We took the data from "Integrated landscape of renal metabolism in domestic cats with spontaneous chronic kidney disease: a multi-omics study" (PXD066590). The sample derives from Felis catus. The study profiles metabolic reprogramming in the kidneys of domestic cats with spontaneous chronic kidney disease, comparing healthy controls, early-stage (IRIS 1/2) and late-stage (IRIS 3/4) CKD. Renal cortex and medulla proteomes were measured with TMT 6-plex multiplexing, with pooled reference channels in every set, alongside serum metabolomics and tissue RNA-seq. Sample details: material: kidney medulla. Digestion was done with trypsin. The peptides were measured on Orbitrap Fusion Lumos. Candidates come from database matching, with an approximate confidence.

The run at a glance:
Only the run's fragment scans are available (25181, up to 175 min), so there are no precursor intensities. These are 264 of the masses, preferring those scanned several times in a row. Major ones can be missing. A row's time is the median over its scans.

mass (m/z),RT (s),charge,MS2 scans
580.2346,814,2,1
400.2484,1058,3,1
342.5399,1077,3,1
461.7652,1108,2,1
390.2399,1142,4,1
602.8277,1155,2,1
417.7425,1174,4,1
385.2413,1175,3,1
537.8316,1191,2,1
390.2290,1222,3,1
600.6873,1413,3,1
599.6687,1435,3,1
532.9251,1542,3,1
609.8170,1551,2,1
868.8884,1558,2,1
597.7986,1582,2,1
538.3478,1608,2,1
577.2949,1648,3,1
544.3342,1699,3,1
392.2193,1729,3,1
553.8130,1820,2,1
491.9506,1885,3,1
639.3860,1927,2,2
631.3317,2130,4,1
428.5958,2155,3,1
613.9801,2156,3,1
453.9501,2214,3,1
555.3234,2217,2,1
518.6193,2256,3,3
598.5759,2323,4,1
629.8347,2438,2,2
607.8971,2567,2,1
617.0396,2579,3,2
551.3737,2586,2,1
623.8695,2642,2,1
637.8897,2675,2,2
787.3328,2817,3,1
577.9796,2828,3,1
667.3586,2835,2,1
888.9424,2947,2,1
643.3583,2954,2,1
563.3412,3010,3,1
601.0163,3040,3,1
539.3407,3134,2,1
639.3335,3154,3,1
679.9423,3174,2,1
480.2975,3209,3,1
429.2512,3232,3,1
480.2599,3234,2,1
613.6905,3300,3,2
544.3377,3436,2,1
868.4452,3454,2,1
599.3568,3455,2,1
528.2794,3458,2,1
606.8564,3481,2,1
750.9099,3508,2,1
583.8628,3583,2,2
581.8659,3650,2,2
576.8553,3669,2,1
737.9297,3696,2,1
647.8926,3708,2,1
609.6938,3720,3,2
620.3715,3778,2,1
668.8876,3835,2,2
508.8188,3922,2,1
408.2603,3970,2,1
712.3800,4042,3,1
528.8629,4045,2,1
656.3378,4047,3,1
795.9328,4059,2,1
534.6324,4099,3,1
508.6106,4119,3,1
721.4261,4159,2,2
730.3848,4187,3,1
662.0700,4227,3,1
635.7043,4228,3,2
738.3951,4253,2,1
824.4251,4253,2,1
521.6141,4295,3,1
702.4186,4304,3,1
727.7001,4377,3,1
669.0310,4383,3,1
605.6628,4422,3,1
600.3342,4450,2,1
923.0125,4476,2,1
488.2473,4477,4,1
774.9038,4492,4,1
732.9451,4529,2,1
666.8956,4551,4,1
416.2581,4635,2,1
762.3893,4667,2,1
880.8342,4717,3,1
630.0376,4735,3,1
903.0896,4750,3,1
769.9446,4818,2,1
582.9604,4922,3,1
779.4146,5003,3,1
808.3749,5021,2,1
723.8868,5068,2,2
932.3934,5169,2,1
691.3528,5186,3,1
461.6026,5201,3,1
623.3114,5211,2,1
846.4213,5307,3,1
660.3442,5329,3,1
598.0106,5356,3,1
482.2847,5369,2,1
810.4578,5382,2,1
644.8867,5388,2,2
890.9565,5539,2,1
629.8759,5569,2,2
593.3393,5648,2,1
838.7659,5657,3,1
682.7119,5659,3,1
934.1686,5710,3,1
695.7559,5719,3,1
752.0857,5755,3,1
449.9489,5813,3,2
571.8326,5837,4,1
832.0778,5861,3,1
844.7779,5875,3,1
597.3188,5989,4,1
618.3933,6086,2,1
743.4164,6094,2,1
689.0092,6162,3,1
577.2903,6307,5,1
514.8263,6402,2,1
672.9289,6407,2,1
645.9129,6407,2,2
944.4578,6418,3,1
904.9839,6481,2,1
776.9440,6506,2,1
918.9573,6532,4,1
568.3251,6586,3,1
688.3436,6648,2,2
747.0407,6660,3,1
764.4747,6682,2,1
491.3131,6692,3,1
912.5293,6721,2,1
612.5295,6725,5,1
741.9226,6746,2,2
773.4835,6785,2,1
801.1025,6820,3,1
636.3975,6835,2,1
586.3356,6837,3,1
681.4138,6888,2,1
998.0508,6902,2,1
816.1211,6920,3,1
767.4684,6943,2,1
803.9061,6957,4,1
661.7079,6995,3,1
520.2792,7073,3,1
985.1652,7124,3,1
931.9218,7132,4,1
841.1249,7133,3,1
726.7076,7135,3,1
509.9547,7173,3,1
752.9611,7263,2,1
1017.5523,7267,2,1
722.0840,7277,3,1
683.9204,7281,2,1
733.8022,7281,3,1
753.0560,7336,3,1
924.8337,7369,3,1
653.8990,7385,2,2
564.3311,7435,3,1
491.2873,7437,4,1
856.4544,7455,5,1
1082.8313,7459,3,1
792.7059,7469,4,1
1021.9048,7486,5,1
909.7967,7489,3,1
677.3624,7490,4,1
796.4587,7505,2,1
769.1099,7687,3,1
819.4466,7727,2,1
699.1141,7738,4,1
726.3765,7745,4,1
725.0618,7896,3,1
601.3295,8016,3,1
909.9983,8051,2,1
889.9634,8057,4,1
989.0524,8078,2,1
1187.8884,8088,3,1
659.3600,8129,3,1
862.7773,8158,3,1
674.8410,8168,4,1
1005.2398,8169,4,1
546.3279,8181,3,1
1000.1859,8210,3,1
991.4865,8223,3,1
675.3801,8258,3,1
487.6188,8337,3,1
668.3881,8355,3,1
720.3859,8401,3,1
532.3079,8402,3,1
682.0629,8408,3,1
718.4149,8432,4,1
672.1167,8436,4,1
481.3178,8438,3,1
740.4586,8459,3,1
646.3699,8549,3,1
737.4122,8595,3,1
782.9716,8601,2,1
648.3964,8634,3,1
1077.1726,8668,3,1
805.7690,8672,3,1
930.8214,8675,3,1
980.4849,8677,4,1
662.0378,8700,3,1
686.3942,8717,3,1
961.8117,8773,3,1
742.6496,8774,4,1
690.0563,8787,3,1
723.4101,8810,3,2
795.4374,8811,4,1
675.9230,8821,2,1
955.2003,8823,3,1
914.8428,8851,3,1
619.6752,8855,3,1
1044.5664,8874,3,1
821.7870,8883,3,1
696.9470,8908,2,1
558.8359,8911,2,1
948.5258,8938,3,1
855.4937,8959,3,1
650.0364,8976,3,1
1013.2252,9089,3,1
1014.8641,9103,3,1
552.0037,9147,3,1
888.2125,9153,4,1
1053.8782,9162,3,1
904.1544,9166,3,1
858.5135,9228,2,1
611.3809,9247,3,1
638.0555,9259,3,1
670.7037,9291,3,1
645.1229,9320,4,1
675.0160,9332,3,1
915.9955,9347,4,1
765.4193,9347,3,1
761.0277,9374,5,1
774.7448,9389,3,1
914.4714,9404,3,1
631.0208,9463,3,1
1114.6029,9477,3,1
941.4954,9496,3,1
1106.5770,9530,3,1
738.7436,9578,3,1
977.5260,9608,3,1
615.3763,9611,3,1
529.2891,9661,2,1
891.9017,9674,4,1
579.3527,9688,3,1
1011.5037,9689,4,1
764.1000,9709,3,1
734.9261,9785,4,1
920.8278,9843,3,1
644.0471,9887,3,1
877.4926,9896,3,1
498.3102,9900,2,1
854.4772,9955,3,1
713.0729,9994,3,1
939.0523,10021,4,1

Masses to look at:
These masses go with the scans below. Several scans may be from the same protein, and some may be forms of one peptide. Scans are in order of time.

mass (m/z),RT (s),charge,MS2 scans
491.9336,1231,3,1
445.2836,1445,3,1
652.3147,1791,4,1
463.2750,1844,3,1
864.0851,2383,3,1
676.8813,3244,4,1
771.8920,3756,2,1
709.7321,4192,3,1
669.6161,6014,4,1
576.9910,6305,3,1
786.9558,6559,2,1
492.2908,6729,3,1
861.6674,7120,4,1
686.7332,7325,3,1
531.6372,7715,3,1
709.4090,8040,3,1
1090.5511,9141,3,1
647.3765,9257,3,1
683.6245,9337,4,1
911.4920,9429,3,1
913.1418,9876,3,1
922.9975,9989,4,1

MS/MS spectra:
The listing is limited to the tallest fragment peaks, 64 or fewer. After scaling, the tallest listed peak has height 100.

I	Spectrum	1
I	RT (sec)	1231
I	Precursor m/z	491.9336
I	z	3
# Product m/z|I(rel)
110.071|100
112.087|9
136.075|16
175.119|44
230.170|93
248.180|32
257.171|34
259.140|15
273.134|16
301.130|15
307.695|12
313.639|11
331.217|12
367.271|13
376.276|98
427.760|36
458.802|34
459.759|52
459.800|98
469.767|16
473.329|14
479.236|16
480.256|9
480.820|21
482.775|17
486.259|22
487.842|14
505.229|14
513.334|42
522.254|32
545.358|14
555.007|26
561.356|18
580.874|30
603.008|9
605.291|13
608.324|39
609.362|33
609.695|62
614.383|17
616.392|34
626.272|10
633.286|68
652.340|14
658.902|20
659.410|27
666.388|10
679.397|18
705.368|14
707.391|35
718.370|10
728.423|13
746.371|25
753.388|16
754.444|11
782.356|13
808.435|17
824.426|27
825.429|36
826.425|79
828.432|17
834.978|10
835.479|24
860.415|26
Putative IDs:
1. [TMT6plex]-DC[Carbamidomethyl]QLNTHK[TMT6plex], 99%
From: Tripartite motif containing 28 (TRIM28, A0ABI8AP92)
Fragment assignments: H immonium (110.071); tag ion (230.170); y2 2+ (257.171); y3 2+ (307.695); y1 (376.276); prec-NH3 3+ (486.259); b2 (505.229); y2 (513.334); a3 (605.291); y3 (614.383); b3 (633.286); a4 (718.370); y4 (728.423); b4 (746.371); b5 (860.415)

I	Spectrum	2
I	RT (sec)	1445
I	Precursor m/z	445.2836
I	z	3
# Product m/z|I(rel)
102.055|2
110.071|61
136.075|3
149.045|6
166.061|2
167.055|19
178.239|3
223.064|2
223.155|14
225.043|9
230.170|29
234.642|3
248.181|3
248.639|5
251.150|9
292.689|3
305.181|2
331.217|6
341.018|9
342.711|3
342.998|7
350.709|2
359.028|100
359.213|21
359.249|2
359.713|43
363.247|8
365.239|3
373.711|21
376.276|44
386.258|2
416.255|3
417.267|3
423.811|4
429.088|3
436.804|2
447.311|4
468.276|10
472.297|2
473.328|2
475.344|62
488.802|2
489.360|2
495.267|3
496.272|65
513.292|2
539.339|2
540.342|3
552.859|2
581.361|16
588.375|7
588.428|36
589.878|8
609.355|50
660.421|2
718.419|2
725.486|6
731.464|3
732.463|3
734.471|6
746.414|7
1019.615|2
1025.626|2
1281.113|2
Putative IDs:
1. [TMT6plex]-EHLHIVK[TMT6plex], 99%
From: L-type lectin-like domain-containing protein (LMAN1, A0ABI7XWC2)
Fragment assignments: E immonium (102.055); H immonium (110.071); internal HL-CO (223.155); tag ion (230.170); b2 2+ (248.639); internal HL (251.150); b3 2+ (305.181); a1 (331.217); b1 (359.213); y1-NH3 (359.249); y4 2+ (363.247); b4 2+ (373.711); y1 (376.276); a2 (468.276); y2 (475.344); b2 (496.272); a3 (581.361); y3 (588.428); b3 (609.355); a4 (718.419); y4 (725.486); b4 (746.414)

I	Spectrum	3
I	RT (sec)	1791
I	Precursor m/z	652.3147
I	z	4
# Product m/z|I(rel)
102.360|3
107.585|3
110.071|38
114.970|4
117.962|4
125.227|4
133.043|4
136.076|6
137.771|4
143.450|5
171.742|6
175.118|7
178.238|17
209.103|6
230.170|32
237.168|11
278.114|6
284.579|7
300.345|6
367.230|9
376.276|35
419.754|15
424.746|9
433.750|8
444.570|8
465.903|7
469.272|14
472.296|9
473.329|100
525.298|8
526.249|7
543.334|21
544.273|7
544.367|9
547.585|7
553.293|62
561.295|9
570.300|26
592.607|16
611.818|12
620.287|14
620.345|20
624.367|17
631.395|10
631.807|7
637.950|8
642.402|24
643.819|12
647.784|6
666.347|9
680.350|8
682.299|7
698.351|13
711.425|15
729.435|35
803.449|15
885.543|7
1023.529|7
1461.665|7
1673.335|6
Putative IDs:
1. [TMT6plex]-LEAVSHASDM[Oxidation]HC[Carbamidomethyl]GYGDSAPK[TMT6plex], 99%
From: Adenylyl cyclase-associated protein (CAP1, A0ABI8AJ08)
Fragment assignments: H immonium (110.071); C(cam) immonium (133.043); Y immonium (136.076); internal HA (209.103); tag ion (230.170); y2 2+ (237.168); internal GYG (278.114); y1 (376.276); b6-H2O 2+ (424.746); b6 2+ (433.750); b7 2+ (469.272); b2 (472.296); y2 (473.329); b3 (543.334); y3 (544.367); b13 3+ (547.585); b9-H2O 2+ (561.295); b9 2+ (570.300); y4 (631.395); b4 (642.402); b10 2+ (643.819); b5-H2O (711.425); b5 (729.435); y6 (803.449); y8 (1023.529)

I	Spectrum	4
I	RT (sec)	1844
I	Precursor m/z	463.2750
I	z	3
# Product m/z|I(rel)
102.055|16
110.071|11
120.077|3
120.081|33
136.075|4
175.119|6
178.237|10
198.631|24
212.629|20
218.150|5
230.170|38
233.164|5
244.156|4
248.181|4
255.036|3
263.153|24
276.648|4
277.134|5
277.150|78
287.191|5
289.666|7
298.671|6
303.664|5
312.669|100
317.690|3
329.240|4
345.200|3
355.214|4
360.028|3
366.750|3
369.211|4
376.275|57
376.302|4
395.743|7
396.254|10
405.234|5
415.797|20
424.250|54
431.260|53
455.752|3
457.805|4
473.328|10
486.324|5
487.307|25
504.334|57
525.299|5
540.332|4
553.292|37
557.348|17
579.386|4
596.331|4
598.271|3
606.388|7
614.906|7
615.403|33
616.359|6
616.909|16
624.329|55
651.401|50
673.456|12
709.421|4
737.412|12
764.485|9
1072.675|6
Putative IDs:
1. [TMT6plex]-GHEALFQK[TMT6plex], 99%
From: Galectin-3-binding protein (LGALS3BP, A0ABI7Y9R3)
Fragment assignments: E immonium (102.055); H immonium (110.071); F immonium (120.081); b2 2+ (212.629); tag ion (230.170); y2-NH3 2+ (244.156); b3 2+ (277.150); b1 (287.191); b4-H2O 2+ (303.664); b4 2+ (312.669); y3-NH3 2+ (317.690); b5 2+ (369.211); y1 (376.275); a2 (396.254); b2 (424.250); y2-H2O (486.324); y2-NH3 (487.307); y2 (504.334); a3 (525.299); b3 (553.292); a4 (596.331); b4 (624.329); y3 (651.401); a5 (709.421); b5 (737.412); y4 (764.485)

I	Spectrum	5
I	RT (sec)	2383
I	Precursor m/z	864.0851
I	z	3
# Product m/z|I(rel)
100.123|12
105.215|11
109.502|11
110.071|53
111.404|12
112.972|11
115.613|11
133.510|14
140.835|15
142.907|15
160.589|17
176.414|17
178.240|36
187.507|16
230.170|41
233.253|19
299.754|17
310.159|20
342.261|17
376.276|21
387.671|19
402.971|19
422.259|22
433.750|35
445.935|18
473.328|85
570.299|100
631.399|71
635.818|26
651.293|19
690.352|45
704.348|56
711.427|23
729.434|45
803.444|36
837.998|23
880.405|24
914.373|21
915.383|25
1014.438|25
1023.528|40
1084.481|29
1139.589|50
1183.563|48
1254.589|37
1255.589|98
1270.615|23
Compared with scan 3, this peptide measures about 16.00 Da lighter. The peaks in common include that scan's b5, b6 2+, b9 2+, y1, y2, y4, y6 and y8. Moved by the same mass, divided by the ion's charge: scan 3's b10 2+ to 635.818.
Putative IDs:
1. [TMT6plex]-LEAVSHASDMHC[Carbamidomethyl]GYGDSAPK[TMT6plex], 99%
From: Adenylyl cyclase-associated protein (CAP1, A0ABI8AJ08)
Fragment assignments: H immonium (110.071); tag ion (230.170); y1 (376.276); b6 2+ (433.750); y2 (473.328); b9 2+ (570.299); y4 (631.399); b10 2+ (635.818); b11 2+ (704.348); b5-H2O (711.427); b5 (729.434); y6 (803.444); y8 (1023.528); b9 (1139.589); y9 (1183.563)

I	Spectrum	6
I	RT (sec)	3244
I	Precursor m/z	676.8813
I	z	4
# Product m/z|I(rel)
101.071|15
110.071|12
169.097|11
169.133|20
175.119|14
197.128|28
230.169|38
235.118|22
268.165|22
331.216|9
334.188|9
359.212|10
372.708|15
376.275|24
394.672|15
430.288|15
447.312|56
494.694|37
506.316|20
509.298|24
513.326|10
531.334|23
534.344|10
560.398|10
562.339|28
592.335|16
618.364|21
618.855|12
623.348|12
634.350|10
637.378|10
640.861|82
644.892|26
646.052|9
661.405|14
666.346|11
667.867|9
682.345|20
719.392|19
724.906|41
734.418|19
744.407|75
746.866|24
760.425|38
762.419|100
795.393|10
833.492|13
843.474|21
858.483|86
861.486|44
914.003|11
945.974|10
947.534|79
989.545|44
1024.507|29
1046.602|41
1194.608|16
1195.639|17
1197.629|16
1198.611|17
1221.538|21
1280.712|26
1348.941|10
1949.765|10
Putative IDs:
1. [TMT6plex]-TVTSGSVQPVAPAPHVGQTVDAK[TMT6plex], 99%
From: RAB11 family interacting protein 5 (RAB11FIP5, A0ABI7XL84)
Fragment assignments: Q immonium (101.071); H immonium (110.071); internal AP (169.097); internal PV-CO (169.133); internal PV (197.128); tag ion (230.169); internal PH (235.118); internal PVA (268.165); b1 (331.216); internal PHV (334.188); y1 (376.275); b2 (430.288); y2 (447.312); b3-H2O (513.326); b3 (531.334); y3 (562.339); y9 2+ (592.335); b4 (618.364); y10 2+ (640.861); y4 (661.405); y11-NH3 2+ (667.867); y12 2+ (724.906); a6 (734.418); b6-H2O (744.407); y13 2+ (760.425); b6 (762.419); a7 (833.492); b7-H2O (843.474); y15 2+ (858.483); b7 (861.486); y16-NH3 2+ (914.003); y7 (947.534); b8 (989.545); y8 (1046.602); y10 (1280.712)

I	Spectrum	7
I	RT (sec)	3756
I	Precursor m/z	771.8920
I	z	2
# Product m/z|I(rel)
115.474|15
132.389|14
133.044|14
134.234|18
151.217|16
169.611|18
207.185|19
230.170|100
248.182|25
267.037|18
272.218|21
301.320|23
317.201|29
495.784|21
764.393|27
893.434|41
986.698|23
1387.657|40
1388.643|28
Putative IDs:
1. [TMT6plex]-SFWENNC[Carbamidomethyl]K[TMT6plex], 90%
From: Sulfotransferase (SULT1B1, M3W895)
Fragment assignments: C(cam) immonium (133.044); tag ion (230.170); b1 (317.201); y4 (764.393); b5 (893.434)

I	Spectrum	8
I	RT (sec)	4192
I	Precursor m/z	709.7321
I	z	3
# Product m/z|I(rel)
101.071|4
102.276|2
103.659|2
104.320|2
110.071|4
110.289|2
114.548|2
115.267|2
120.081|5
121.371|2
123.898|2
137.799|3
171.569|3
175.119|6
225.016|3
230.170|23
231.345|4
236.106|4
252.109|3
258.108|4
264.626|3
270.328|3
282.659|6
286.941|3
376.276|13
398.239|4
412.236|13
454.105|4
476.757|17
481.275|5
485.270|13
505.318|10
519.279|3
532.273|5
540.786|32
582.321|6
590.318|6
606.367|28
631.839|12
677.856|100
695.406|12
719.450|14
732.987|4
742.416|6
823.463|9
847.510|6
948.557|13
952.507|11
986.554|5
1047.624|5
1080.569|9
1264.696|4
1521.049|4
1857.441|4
Putative IDs:
1. [TMT6plex]-NHTLQEQVTQLTEK[TMT6plex], 99%
From: Early endosome antigen 1 (EEA1, A0ABI7XHW7)
Fragment assignments: Q immonium (101.071); H immonium (110.071); tag ion (230.170); internal QE (258.108); b3-H2O 2+ (282.659); y1 (376.276); b5 2+ (412.236); b6 2+ (476.757); b2 (481.275); y2 (505.318); b7-NH3 2+ (532.273); b7 2+ (540.786); b3 (582.321); b8 2+ (590.318); y3 (606.367); b9-H2O 2+ (631.839); b4 (695.406); y4 (719.450); b5 (823.463); y5 (847.510); y6 (948.557); b6 (952.507); y7 (1047.624); b7 (1080.569)

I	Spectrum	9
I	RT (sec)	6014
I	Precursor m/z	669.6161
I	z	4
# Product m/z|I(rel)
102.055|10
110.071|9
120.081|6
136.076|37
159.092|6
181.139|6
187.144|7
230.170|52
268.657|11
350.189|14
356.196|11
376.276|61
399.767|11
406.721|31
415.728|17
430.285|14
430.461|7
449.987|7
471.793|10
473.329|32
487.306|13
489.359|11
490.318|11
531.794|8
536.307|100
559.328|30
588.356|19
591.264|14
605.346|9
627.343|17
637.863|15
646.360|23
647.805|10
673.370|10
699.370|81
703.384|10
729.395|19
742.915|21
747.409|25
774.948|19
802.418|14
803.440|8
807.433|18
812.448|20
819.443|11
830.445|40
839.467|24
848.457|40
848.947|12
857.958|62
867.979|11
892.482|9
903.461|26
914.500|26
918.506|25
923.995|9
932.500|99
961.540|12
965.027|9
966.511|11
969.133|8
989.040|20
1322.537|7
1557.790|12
Putative IDs:
1. [TMT6plex]-SLESTTLTEK[TMT6plex]EGEIYC[Carbamidomethyl]K[TMT6plex], 99%
From: Cysteine and glycine-rich protein 2 (CSRP2, A0ABI7WVF4)
Fragment assignments: E immonium (102.055); Y immonium (136.076); tag ion (230.170); y2 2+ (268.657); y3 2+ (350.189); y1 (376.276); b2 (430.285); internal EK[TMT6plex] (487.306); y2 (536.307); b3 (559.328); internal TEK[TMT6plex] (588.356); b4 (646.360); internal EK[TMT6plex]EG (673.370); y3 (699.370); b5-H2O (729.395); y8 2+ (742.915); b5 (747.409); b10 2+ (774.948); y9 2+ (807.433); y4 (812.448); b6-H2O (830.445); b11 2+ (839.467); b6 (848.457); y10-H2O 2+ (848.947); y10 2+ (857.958); b12 2+ (867.979); prec 3+ (892.482); y11 2+ (914.500); b13-NH3 2+ (923.995); b13 2+ (932.500); b7 (961.540); y12 2+ (965.027); b14 2+ (989.040)

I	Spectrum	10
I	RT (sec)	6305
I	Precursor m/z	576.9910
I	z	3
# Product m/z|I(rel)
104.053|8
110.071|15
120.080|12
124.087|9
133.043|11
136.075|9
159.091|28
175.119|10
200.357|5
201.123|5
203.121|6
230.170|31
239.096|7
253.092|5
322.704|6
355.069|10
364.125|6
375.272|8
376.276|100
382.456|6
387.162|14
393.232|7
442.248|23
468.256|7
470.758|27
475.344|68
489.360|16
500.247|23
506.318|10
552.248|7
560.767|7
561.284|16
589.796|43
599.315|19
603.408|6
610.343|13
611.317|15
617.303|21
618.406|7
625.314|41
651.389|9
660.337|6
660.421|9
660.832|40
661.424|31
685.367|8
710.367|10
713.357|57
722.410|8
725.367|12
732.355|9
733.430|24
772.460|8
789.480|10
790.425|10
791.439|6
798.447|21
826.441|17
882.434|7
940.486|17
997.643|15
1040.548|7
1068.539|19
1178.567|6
Putative IDs:
1. RDDLVNINQWVK[TMT6plex], 99%
From: Serpin domain-containing protein (SERPINF2, A0ABI8AJH7)
Fragment assignments: W immonium (159.091); tag ion (230.170); y3-NH3 2+ (322.704); y1 (376.276); b3 (387.162); y2 (475.344); b4 (500.247); b5 (599.315); y3 (661.424); a6 (685.367); b6 (713.357); y4-NH3 (772.460); y4 (789.480); a7 (798.447); b7 (826.441); b8 (940.486); a9 (1040.548); b9 (1068.539)

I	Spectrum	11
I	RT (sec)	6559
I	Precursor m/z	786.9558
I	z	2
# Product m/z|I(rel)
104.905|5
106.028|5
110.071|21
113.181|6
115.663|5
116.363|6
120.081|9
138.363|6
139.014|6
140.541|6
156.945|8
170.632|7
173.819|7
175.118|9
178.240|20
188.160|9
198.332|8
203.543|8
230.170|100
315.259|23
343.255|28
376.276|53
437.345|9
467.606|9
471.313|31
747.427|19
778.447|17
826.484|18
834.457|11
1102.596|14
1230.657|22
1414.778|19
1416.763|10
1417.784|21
Putative IDs:
1. [TMT6plex]-IQFESSLYK[TMT6plex], 99%
From: Interleukin-18 (IL18, Q95M33)
Fragment assignments: F immonium (120.081); tag ion (230.170); a1 (315.259); b1 (343.255); y1 (376.276); b2 (471.313); b4 (747.427); prec-NH3 2+ (778.447); y5 (826.484); b5 (834.457); y7 (1102.596); y8 (1230.657)

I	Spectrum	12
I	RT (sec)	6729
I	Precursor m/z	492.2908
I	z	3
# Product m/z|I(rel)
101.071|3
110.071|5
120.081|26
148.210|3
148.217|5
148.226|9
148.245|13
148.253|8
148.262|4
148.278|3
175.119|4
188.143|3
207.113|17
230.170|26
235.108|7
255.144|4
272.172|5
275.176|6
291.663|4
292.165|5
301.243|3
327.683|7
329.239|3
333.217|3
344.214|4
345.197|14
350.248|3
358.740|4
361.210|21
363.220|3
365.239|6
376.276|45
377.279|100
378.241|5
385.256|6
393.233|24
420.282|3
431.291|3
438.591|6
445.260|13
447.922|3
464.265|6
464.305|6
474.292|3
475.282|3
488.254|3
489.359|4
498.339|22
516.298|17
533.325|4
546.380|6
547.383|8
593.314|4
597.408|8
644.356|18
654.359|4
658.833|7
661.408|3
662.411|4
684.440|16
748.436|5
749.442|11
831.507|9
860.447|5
Putative IDs:
1. [TMT6plex]-NTAQFSVLLPR, 99%
From: S-methyl-5'-thioadenosine phosphorylase (MTAP, A0ABI7Y5Y3)
Fragment assignments: Q immonium (101.071); F immonium (120.081); y1 (175.119); tag ion (230.170); y2-NH3 (255.144); y2 (272.172); b1 (344.214); y3 (385.256); b2 (445.260); y4 (498.339); b3 (516.298); y5 (597.408); b4 (644.356); y6 (684.440); y7 (831.507); b6-H2O (860.447)

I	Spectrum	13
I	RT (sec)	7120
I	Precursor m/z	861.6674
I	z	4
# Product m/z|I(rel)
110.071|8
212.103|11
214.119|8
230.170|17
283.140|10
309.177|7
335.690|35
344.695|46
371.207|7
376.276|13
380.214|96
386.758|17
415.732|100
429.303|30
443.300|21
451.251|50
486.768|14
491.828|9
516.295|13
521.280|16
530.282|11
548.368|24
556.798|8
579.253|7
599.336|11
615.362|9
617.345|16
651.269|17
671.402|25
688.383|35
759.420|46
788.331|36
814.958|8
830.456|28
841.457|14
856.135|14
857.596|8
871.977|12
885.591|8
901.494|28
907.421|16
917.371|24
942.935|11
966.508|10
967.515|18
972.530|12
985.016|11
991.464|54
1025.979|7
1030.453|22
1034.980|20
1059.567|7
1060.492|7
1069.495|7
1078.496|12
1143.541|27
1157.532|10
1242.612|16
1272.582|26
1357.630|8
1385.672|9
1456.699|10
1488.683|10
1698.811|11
Putative IDs:
1. [TMT6plex]-AAASSAAAAASASASSPAGGGGEALELLEHC[Carbamidomethyl]GVC[Carbamidomethyl]R, 99%
From: Tripartite motif containing 28 (TRIM28, A0ABI8AP92)
Fragment assignments: H immonium (110.071); internal AAA (214.119); tag ion (230.170); internal PAGG (283.140); b5-H2O (599.336); b5 (617.345); y5 (651.269); b6 (688.383); b7 (759.420); y6 (788.331); b8 (830.456); b9 (901.494); y17 2+ (907.421); y7 (917.371); y18 2+ (942.935); b10 (972.530); y19 2+ (991.464); y20-H2O 2+ (1025.979); y8 (1030.453); y20 2+ (1034.980); b11 (1059.567); y21-H2O 2+ (1069.495); y21 2+ (1078.496); y9 (1143.541); y23 2+ (1157.532); y10 (1272.582); y11 (1385.672); y12 (1456.699)
Likely interfering peptide: [TMT6plex]-K[TMT6plex]ANIPIMDTGENPEVPFPR [z=3] - y4 (516.295); y5 (615.362); y7 (841.457); b4 (885.591); y11 (1242.612); y12 (1357.630); y13 (1488.683); y15 (1698.811)

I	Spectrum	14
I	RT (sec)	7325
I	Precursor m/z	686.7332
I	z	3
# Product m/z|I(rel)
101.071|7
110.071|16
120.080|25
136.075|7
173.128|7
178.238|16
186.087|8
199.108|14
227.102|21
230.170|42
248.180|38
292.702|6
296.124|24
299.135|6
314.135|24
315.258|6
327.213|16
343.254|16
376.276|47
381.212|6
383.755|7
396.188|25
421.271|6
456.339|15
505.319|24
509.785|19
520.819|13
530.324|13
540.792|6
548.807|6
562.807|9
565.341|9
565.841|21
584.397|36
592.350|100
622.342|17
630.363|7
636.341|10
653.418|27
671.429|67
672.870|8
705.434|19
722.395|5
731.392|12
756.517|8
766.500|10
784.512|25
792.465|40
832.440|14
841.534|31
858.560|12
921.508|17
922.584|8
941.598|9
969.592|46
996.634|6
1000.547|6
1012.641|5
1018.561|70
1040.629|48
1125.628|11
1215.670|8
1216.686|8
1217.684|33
Putative IDs:
1. [TMT6plex]-LLQSIGQAPESISEK[TMT6plex], 99%
From: NEDD8-activating enzyme E1 regulatory subunit (NAE1, A0ABI7W4F6)
Fragment assignments: Q immonium (101.071); internal GQ (186.087); internal PE-CO (199.108); internal PE (227.102); tag ion (230.170); internal PES-H2O (296.124); internal PES (314.135); a1 (315.258); b1 (343.254); y1 (376.276); b2 (456.339); y2 (505.319); y7 2+ (509.785); b3 (584.397); y3 (592.350); b4-H2O (653.418); b4 (671.429); y4 (705.434); a5 (756.517); b5-H2O (766.500); b5 (784.512); y5 (792.465); b6 (841.534); y6 (921.508); a7 (941.598); b7 (969.592); y7-H2O (1000.547); a8 (1012.641); y7 (1018.561); b8 (1040.629)

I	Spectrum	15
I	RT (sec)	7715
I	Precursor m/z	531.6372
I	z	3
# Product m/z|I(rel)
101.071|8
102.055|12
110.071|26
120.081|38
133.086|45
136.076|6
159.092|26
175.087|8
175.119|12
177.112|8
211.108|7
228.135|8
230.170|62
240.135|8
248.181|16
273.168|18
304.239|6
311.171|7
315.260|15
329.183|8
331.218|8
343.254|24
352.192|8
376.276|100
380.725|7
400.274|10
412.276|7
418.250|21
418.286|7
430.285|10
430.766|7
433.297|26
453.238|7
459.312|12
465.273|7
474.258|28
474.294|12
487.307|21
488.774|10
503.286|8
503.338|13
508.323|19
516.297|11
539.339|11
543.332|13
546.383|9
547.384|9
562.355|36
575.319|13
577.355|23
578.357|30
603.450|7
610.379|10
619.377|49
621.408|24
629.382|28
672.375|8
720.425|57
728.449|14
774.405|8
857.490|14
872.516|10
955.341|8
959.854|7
Putative IDs: no peptide assigned

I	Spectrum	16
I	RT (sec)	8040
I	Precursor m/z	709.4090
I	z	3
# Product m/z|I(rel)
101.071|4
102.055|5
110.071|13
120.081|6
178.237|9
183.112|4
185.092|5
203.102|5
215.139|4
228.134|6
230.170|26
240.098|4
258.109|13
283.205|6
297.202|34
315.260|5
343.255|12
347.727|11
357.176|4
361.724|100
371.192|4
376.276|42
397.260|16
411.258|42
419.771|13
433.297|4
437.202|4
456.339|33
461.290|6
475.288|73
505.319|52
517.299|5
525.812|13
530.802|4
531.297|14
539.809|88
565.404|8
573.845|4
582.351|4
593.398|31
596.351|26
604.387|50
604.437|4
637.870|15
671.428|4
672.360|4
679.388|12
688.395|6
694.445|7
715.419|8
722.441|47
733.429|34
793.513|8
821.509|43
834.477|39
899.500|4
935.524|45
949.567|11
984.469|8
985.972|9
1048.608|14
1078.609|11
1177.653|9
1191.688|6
Putative IDs:
1. [TMT6plex]-LLHEVQELTTEVEK[TMT6plex], 99%
From: Dynactin subunit 2 (DCTN2, A0ABI7YXV2)
Fragment assignments: Q immonium (101.071); E immonium (102.055); H immonium (110.071); internal TT-H2O (185.092); internal TT (203.102); internal LT (215.139); internal VQ (228.134); tag ion (230.170); internal QE-H2O (240.098); internal QE (258.109); b3 2+ (297.202); a1 (315.260); b1 (343.255); internal EVQ (357.176); b4 2+ (361.724); internal QEL (371.192); y1 (376.276); b5 2+ (411.258); b2 (456.339); b6 2+ (475.288); y2 (505.319); b7-H2O 2+ (530.802); b7-NH3 2+ (531.297); b7 2+ (539.809); a3 (565.404); b3 (593.398); b8 2+ (596.351); y3 (604.387); b9-H2O 2+ (637.870); b10-H2O 2+ (688.395); a4 (694.445); y4-H2O (715.419); b4 (722.441); y4 (733.429); a5 (793.513); b5 (821.509); y5 (834.477); y6 (935.524); b6 (949.567); y7 (1048.608); b7 (1078.609); y8 (1177.653); b8 (1191.688)

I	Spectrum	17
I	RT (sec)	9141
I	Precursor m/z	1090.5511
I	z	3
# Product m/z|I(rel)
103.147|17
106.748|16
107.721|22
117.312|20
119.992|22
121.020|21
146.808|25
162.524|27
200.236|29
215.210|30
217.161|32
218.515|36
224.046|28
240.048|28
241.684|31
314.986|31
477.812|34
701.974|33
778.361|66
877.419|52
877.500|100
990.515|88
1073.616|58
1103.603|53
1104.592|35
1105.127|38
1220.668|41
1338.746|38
Putative IDs:
1. [TMT6plex]-SSEMNVLIPTEGGDFNEFPVPEQFK[TMT6plex], 90%
From: Adenylyl cyclase-associated protein (CAP1, A0ABI8AJ08)
Fragment assignments: b5 (778.361); b6 (877.419); y5 (877.500); b7 (990.515); y7 (1073.616); b8 (1103.603); y8 (1220.668)

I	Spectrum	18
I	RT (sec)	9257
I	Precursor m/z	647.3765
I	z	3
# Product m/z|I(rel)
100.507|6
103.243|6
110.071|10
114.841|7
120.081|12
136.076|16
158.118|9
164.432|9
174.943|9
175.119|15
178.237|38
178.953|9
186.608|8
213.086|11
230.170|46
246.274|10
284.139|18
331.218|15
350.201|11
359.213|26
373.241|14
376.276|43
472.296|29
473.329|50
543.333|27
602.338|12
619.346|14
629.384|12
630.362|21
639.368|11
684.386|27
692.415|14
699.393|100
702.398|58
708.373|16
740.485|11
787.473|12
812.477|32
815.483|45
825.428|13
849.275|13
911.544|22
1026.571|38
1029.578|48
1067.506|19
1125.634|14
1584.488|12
Putative IDs:
1. [TMT6plex]-TVGAGSLVDVLPWLQR, 99%
From: Cytochrome P450 family 1 subfamily B member 1 (CYP1B1, A0ABI7XIB1)
Fragment assignments: y1 (175.119); tag ion (230.170); internal PW (284.139); b1 (331.218); y5 2+ (350.201); y4 (602.338); b6-H2O (684.386); y5 (699.393); b6 (702.398); y6 (812.477); b7 (815.483); y7 (911.544); y8 (1026.571); b9 (1029.578); y9 (1125.634)

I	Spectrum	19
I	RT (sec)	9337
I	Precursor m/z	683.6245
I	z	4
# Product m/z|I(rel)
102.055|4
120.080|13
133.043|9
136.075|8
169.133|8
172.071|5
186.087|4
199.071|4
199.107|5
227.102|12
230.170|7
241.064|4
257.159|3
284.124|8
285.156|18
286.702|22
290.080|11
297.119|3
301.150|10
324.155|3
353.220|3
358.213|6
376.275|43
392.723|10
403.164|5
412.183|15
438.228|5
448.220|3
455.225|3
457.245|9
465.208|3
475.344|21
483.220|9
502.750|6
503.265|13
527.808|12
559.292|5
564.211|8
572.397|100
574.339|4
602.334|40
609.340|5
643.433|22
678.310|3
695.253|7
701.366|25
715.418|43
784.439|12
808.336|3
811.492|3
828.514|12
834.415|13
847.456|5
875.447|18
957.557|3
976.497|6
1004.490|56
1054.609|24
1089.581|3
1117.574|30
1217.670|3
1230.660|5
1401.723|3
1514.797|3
Putative IDs:
1. [TMT6plex]-DGTVLC[Carbamidomethyl]ELINGLYPEGQAPVK[TMT6plex], 99%
From: Transgelin (TAGLN2, A0ABI7XMM5)
Fragment assignments: E immonium (102.055); C(cam) immonium (133.043); Y immonium (136.075); internal NG (172.071); internal GQ (186.087); internal PE-CO (199.107); internal PE (227.102); tag ion (230.170); internal PEG (284.124); internal ING (285.156); y3 2+ (286.702); internal C[Carbamidomethyl]E (290.080); y1 (376.275); internal LC[Carbamidomethyl]E (403.164); internal PEGQ (412.183); internal NGLY (448.220); y2 (475.344); internal PEGQA (483.220); b3 (503.265); y8 2+ (527.808); y3 (572.397); a4 (574.339); b4 (602.334); y9 2+ (609.340); y4 (643.433); b5 (715.418); y6-NH3 (811.492); y6 (828.514); a6 (847.456); b6 (875.447); y7 (957.557); a7 (976.497); b7 (1004.490); y8 (1054.609); a8 (1089.581); b8 (1117.574); y9 (1217.670); b9 (1230.660); b11 (1401.723); b12 (1514.797)

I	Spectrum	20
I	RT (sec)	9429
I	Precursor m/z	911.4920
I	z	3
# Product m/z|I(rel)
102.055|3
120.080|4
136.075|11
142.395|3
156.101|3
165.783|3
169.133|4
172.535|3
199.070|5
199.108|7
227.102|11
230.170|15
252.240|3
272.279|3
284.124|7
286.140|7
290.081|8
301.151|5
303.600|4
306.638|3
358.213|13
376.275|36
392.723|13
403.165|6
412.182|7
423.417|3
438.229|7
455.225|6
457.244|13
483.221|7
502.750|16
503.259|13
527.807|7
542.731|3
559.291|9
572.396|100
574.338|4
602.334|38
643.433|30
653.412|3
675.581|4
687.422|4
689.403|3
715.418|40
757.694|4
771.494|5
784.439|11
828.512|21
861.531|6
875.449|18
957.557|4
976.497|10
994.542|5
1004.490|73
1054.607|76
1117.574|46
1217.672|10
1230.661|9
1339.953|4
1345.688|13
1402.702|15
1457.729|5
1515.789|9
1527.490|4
Relative to scan 19, this peptide measures about 0.99 Da heavier. Recurring here: scan 19's y1, y3, y4, y6, y7, y8, y8 2+ and y9. Moved by the same mass: that scan's b11 to 1402.702, b12 to 1515.789.
Putative IDs:
1. [TMT6plex]-DGTVLC[Carbamidomethyl]ELIN[Deamidated]GLYPEGQAPVK[TMT6plex], 99%
From: Transgelin (TAGLN2, A0ABI7XMM5)
Fragment assignments: E immonium (102.055); Y immonium (136.075); internal PE-CO (199.108); internal PE (227.102); tag ion (230.170); internal PEG (284.124); internal IN[Deamidated]G (286.140); internal C[Carbamidomethyl]E (290.081); y1 (376.275); internal LC[Carbamidomethyl]E (403.165); internal PEGQ (412.182); internal PEGQA (483.221); y8 2+ (527.807); y3 (572.396); a4 (574.338); b4 (602.334); y4 (643.433); a5 (687.422); b5 (715.418); y5 (771.494); y6 (828.512); b6 (875.449); y7 (957.557); a7 (976.497); b7 (1004.490); y8 (1054.607); b8 (1117.574); y9 (1217.672); b9 (1230.661); b10 (1345.688); b11 (1402.702); b12 (1515.789)

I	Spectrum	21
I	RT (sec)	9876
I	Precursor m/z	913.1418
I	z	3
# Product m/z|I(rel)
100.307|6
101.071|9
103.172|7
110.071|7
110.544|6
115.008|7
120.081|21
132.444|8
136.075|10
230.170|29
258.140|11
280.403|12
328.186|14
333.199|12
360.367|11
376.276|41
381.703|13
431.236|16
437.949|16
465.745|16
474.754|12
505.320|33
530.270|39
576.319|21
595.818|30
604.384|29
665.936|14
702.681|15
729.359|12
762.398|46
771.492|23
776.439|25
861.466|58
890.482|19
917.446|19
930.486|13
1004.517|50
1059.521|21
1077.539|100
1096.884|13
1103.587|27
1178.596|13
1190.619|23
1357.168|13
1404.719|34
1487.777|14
Putative IDs:
1. [TMT6plex]-SGTTWVSEIVDMVVNNGDVEK[TMT6plex], 99%
From: Sulfotransferase (SULT1B1, M3W895)
Fragment assignments: tag ion (230.170); internal IVD (328.186); y1 (376.276); y2 (505.320); b4 (576.319); y3 (604.384); b5 (762.398); y5 (776.439); b6 (861.466); y6 (890.482); b7-H2O (930.486); y7 (1004.517); b8-H2O (1059.521); b8 (1077.539); y8 (1103.587); b9 (1190.619); b11 (1404.719)

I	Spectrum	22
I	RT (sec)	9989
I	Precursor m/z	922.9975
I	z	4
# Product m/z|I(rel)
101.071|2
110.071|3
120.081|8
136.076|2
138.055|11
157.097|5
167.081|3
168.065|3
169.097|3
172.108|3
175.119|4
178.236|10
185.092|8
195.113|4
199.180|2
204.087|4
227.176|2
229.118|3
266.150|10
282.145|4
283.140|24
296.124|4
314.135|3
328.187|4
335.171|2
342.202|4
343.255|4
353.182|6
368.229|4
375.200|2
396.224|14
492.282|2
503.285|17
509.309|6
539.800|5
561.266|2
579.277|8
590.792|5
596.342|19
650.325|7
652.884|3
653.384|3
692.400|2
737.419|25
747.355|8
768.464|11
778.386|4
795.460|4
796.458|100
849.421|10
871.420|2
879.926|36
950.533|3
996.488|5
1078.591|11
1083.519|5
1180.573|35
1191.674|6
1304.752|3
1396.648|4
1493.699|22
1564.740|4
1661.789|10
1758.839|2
Putative IDs:
1. [TMT6plex]-LC[Carbamidomethyl]PPVPGQLLLDLVVSPPAPSEPSFAQFQAER, 99%
From: alanine transaminase (GPT, A0ABI7VSH9)
Fragment assignments: Q immonium (101.071); F immonium (120.081); internal SP-CO (157.097); internal SP-H2O (167.081); internal PA (169.097); y1 (175.119); internal SP (185.092); internal PP (195.113); internal LL-CO (199.180); internal LL (227.176); internal LD (229.118); internal PPA (266.150); internal SPP (282.145); internal PGQ (283.140); internal PSE-H2O (296.124); internal PSE (314.135); internal DLV (328.187); internal LLD (342.202); b1 (343.255); internal SPPA (353.182); y3 (375.200); internal PGQL (396.224); b2 (503.285); internal PGQLL (509.309); internal PPAPSE (579.277); y10 2+ (590.792); y5 (650.325); y13 2+ (747.355); a5 (768.464); y6 (778.386); b5 (796.458); y7 (849.421); y16-NH3 2+ (871.420); y16 2+ (879.926); b7 (950.533); y8 (996.488); b8 (1078.591); y9 (1083.519); y10 (1180.573); b9 (1191.674); b10 (1304.752); y12 (1396.648); y13 (1493.699); y14 (1564.740); y15 (1661.789); y16 (1758.839)

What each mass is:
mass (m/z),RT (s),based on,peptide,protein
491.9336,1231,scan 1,[TMT6plex]-DC[Carbamidomethyl]QLNTHK[TMT6plex],TRIM28
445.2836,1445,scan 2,[TMT6plex]-EHLHIVK[TMT6plex],LMAN1
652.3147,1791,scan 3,[TMT6plex]-LEAVSHASDM[Oxidation]HC[Carbamidomethyl]GYGDSAPK[TMT6plex],CAP1
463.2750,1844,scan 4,[TMT6plex]-GHEALFQK[TMT6plex],LGALS3BP
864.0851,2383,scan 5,[TMT6plex]-LEAVSHASDMHC[Carbamidomethyl]GYGDSAPK[TMT6plex],CAP1
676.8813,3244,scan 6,[TMT6plex]-TVTSGSVQPVAPAPHVGQTVDAK[TMT6plex],RAB11FIP5
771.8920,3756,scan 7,[TMT6plex]-SFWENNC[Carbamidomethyl]K[TMT6plex],SULT1B1
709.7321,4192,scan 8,[TMT6plex]-NHTLQEQVTQLTEK[TMT6plex],EEA1
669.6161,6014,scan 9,[TMT6plex]-SLESTTLTEK[TMT6plex]EGEIYC[Carbamidomethyl]K[TMT6plex],CSRP2
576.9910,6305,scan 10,RDDLVNINQWVK[TMT6plex],SERPINF2
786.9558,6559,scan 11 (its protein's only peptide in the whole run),[TMT6plex]-IQFESSLYK[TMT6plex],IL18 (rests on one peptide)
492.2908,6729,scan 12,[TMT6plex]-NTAQFSVLLPR,MTAP
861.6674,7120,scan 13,[TMT6plex]-AAASSAAAAASASASSPAGGGGEALELLEHC[Carbamidomethyl]GVC[Carbamidomethyl]R,TRIM28
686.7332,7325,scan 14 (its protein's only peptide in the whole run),[TMT6plex]-LLQSIGQAPESISEK[TMT6plex],NAE1 (rests on one peptide)
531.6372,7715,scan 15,not assigned,-
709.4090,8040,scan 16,[TMT6plex]-LLHEVQELTTEVEK[TMT6plex],DCTN2
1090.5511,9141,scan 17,[TMT6plex]-SSEMNVLIPTEGGDFNEFPVPEQFK[TMT6plex],CAP1
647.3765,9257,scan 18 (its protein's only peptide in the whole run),[TMT6plex]-TVGAGSLVDVLPWLQR,CYP1B1 (rests on one peptide)
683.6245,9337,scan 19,[TMT6plex]-DGTVLC[Carbamidomethyl]ELINGLYPEGQAPVK[TMT6plex],TAGLN2
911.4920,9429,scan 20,[TMT6plex]-DGTVLC[Carbamidomethyl]ELIN[Deamidated]GLYPEGQAPVK[TMT6plex],TAGLN2
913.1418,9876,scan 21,[TMT6plex]-SGTTWVSEIVDMVVNNGDVEK[TMT6plex],SULT1B1
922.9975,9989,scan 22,[TMT6plex]-LC[Carbamidomethyl]PPVPGQLLLDLVVSPPAPSEPSFAQFQAER,GPT

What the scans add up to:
- Scans 1 and 13: 2 peptides of Tripartite motif containing 28 (TRIM28, A0ABI8AP92). These scans cover residues 33-67 and 229-236 of its 845 residues.
- Scans 3, 5 and 17: 2 peptides of Adenylyl cyclase-associated protein (CAP1, A0ABI8AJ08). These scans cover residues 22-41 and 438-462 of its 479 residues.
- Scans 7 and 21: 2 peptides of Sulfotransferase (SULT1B1, M3W895). These scans cover residues 49-69 and 118-125 of its 296 residues.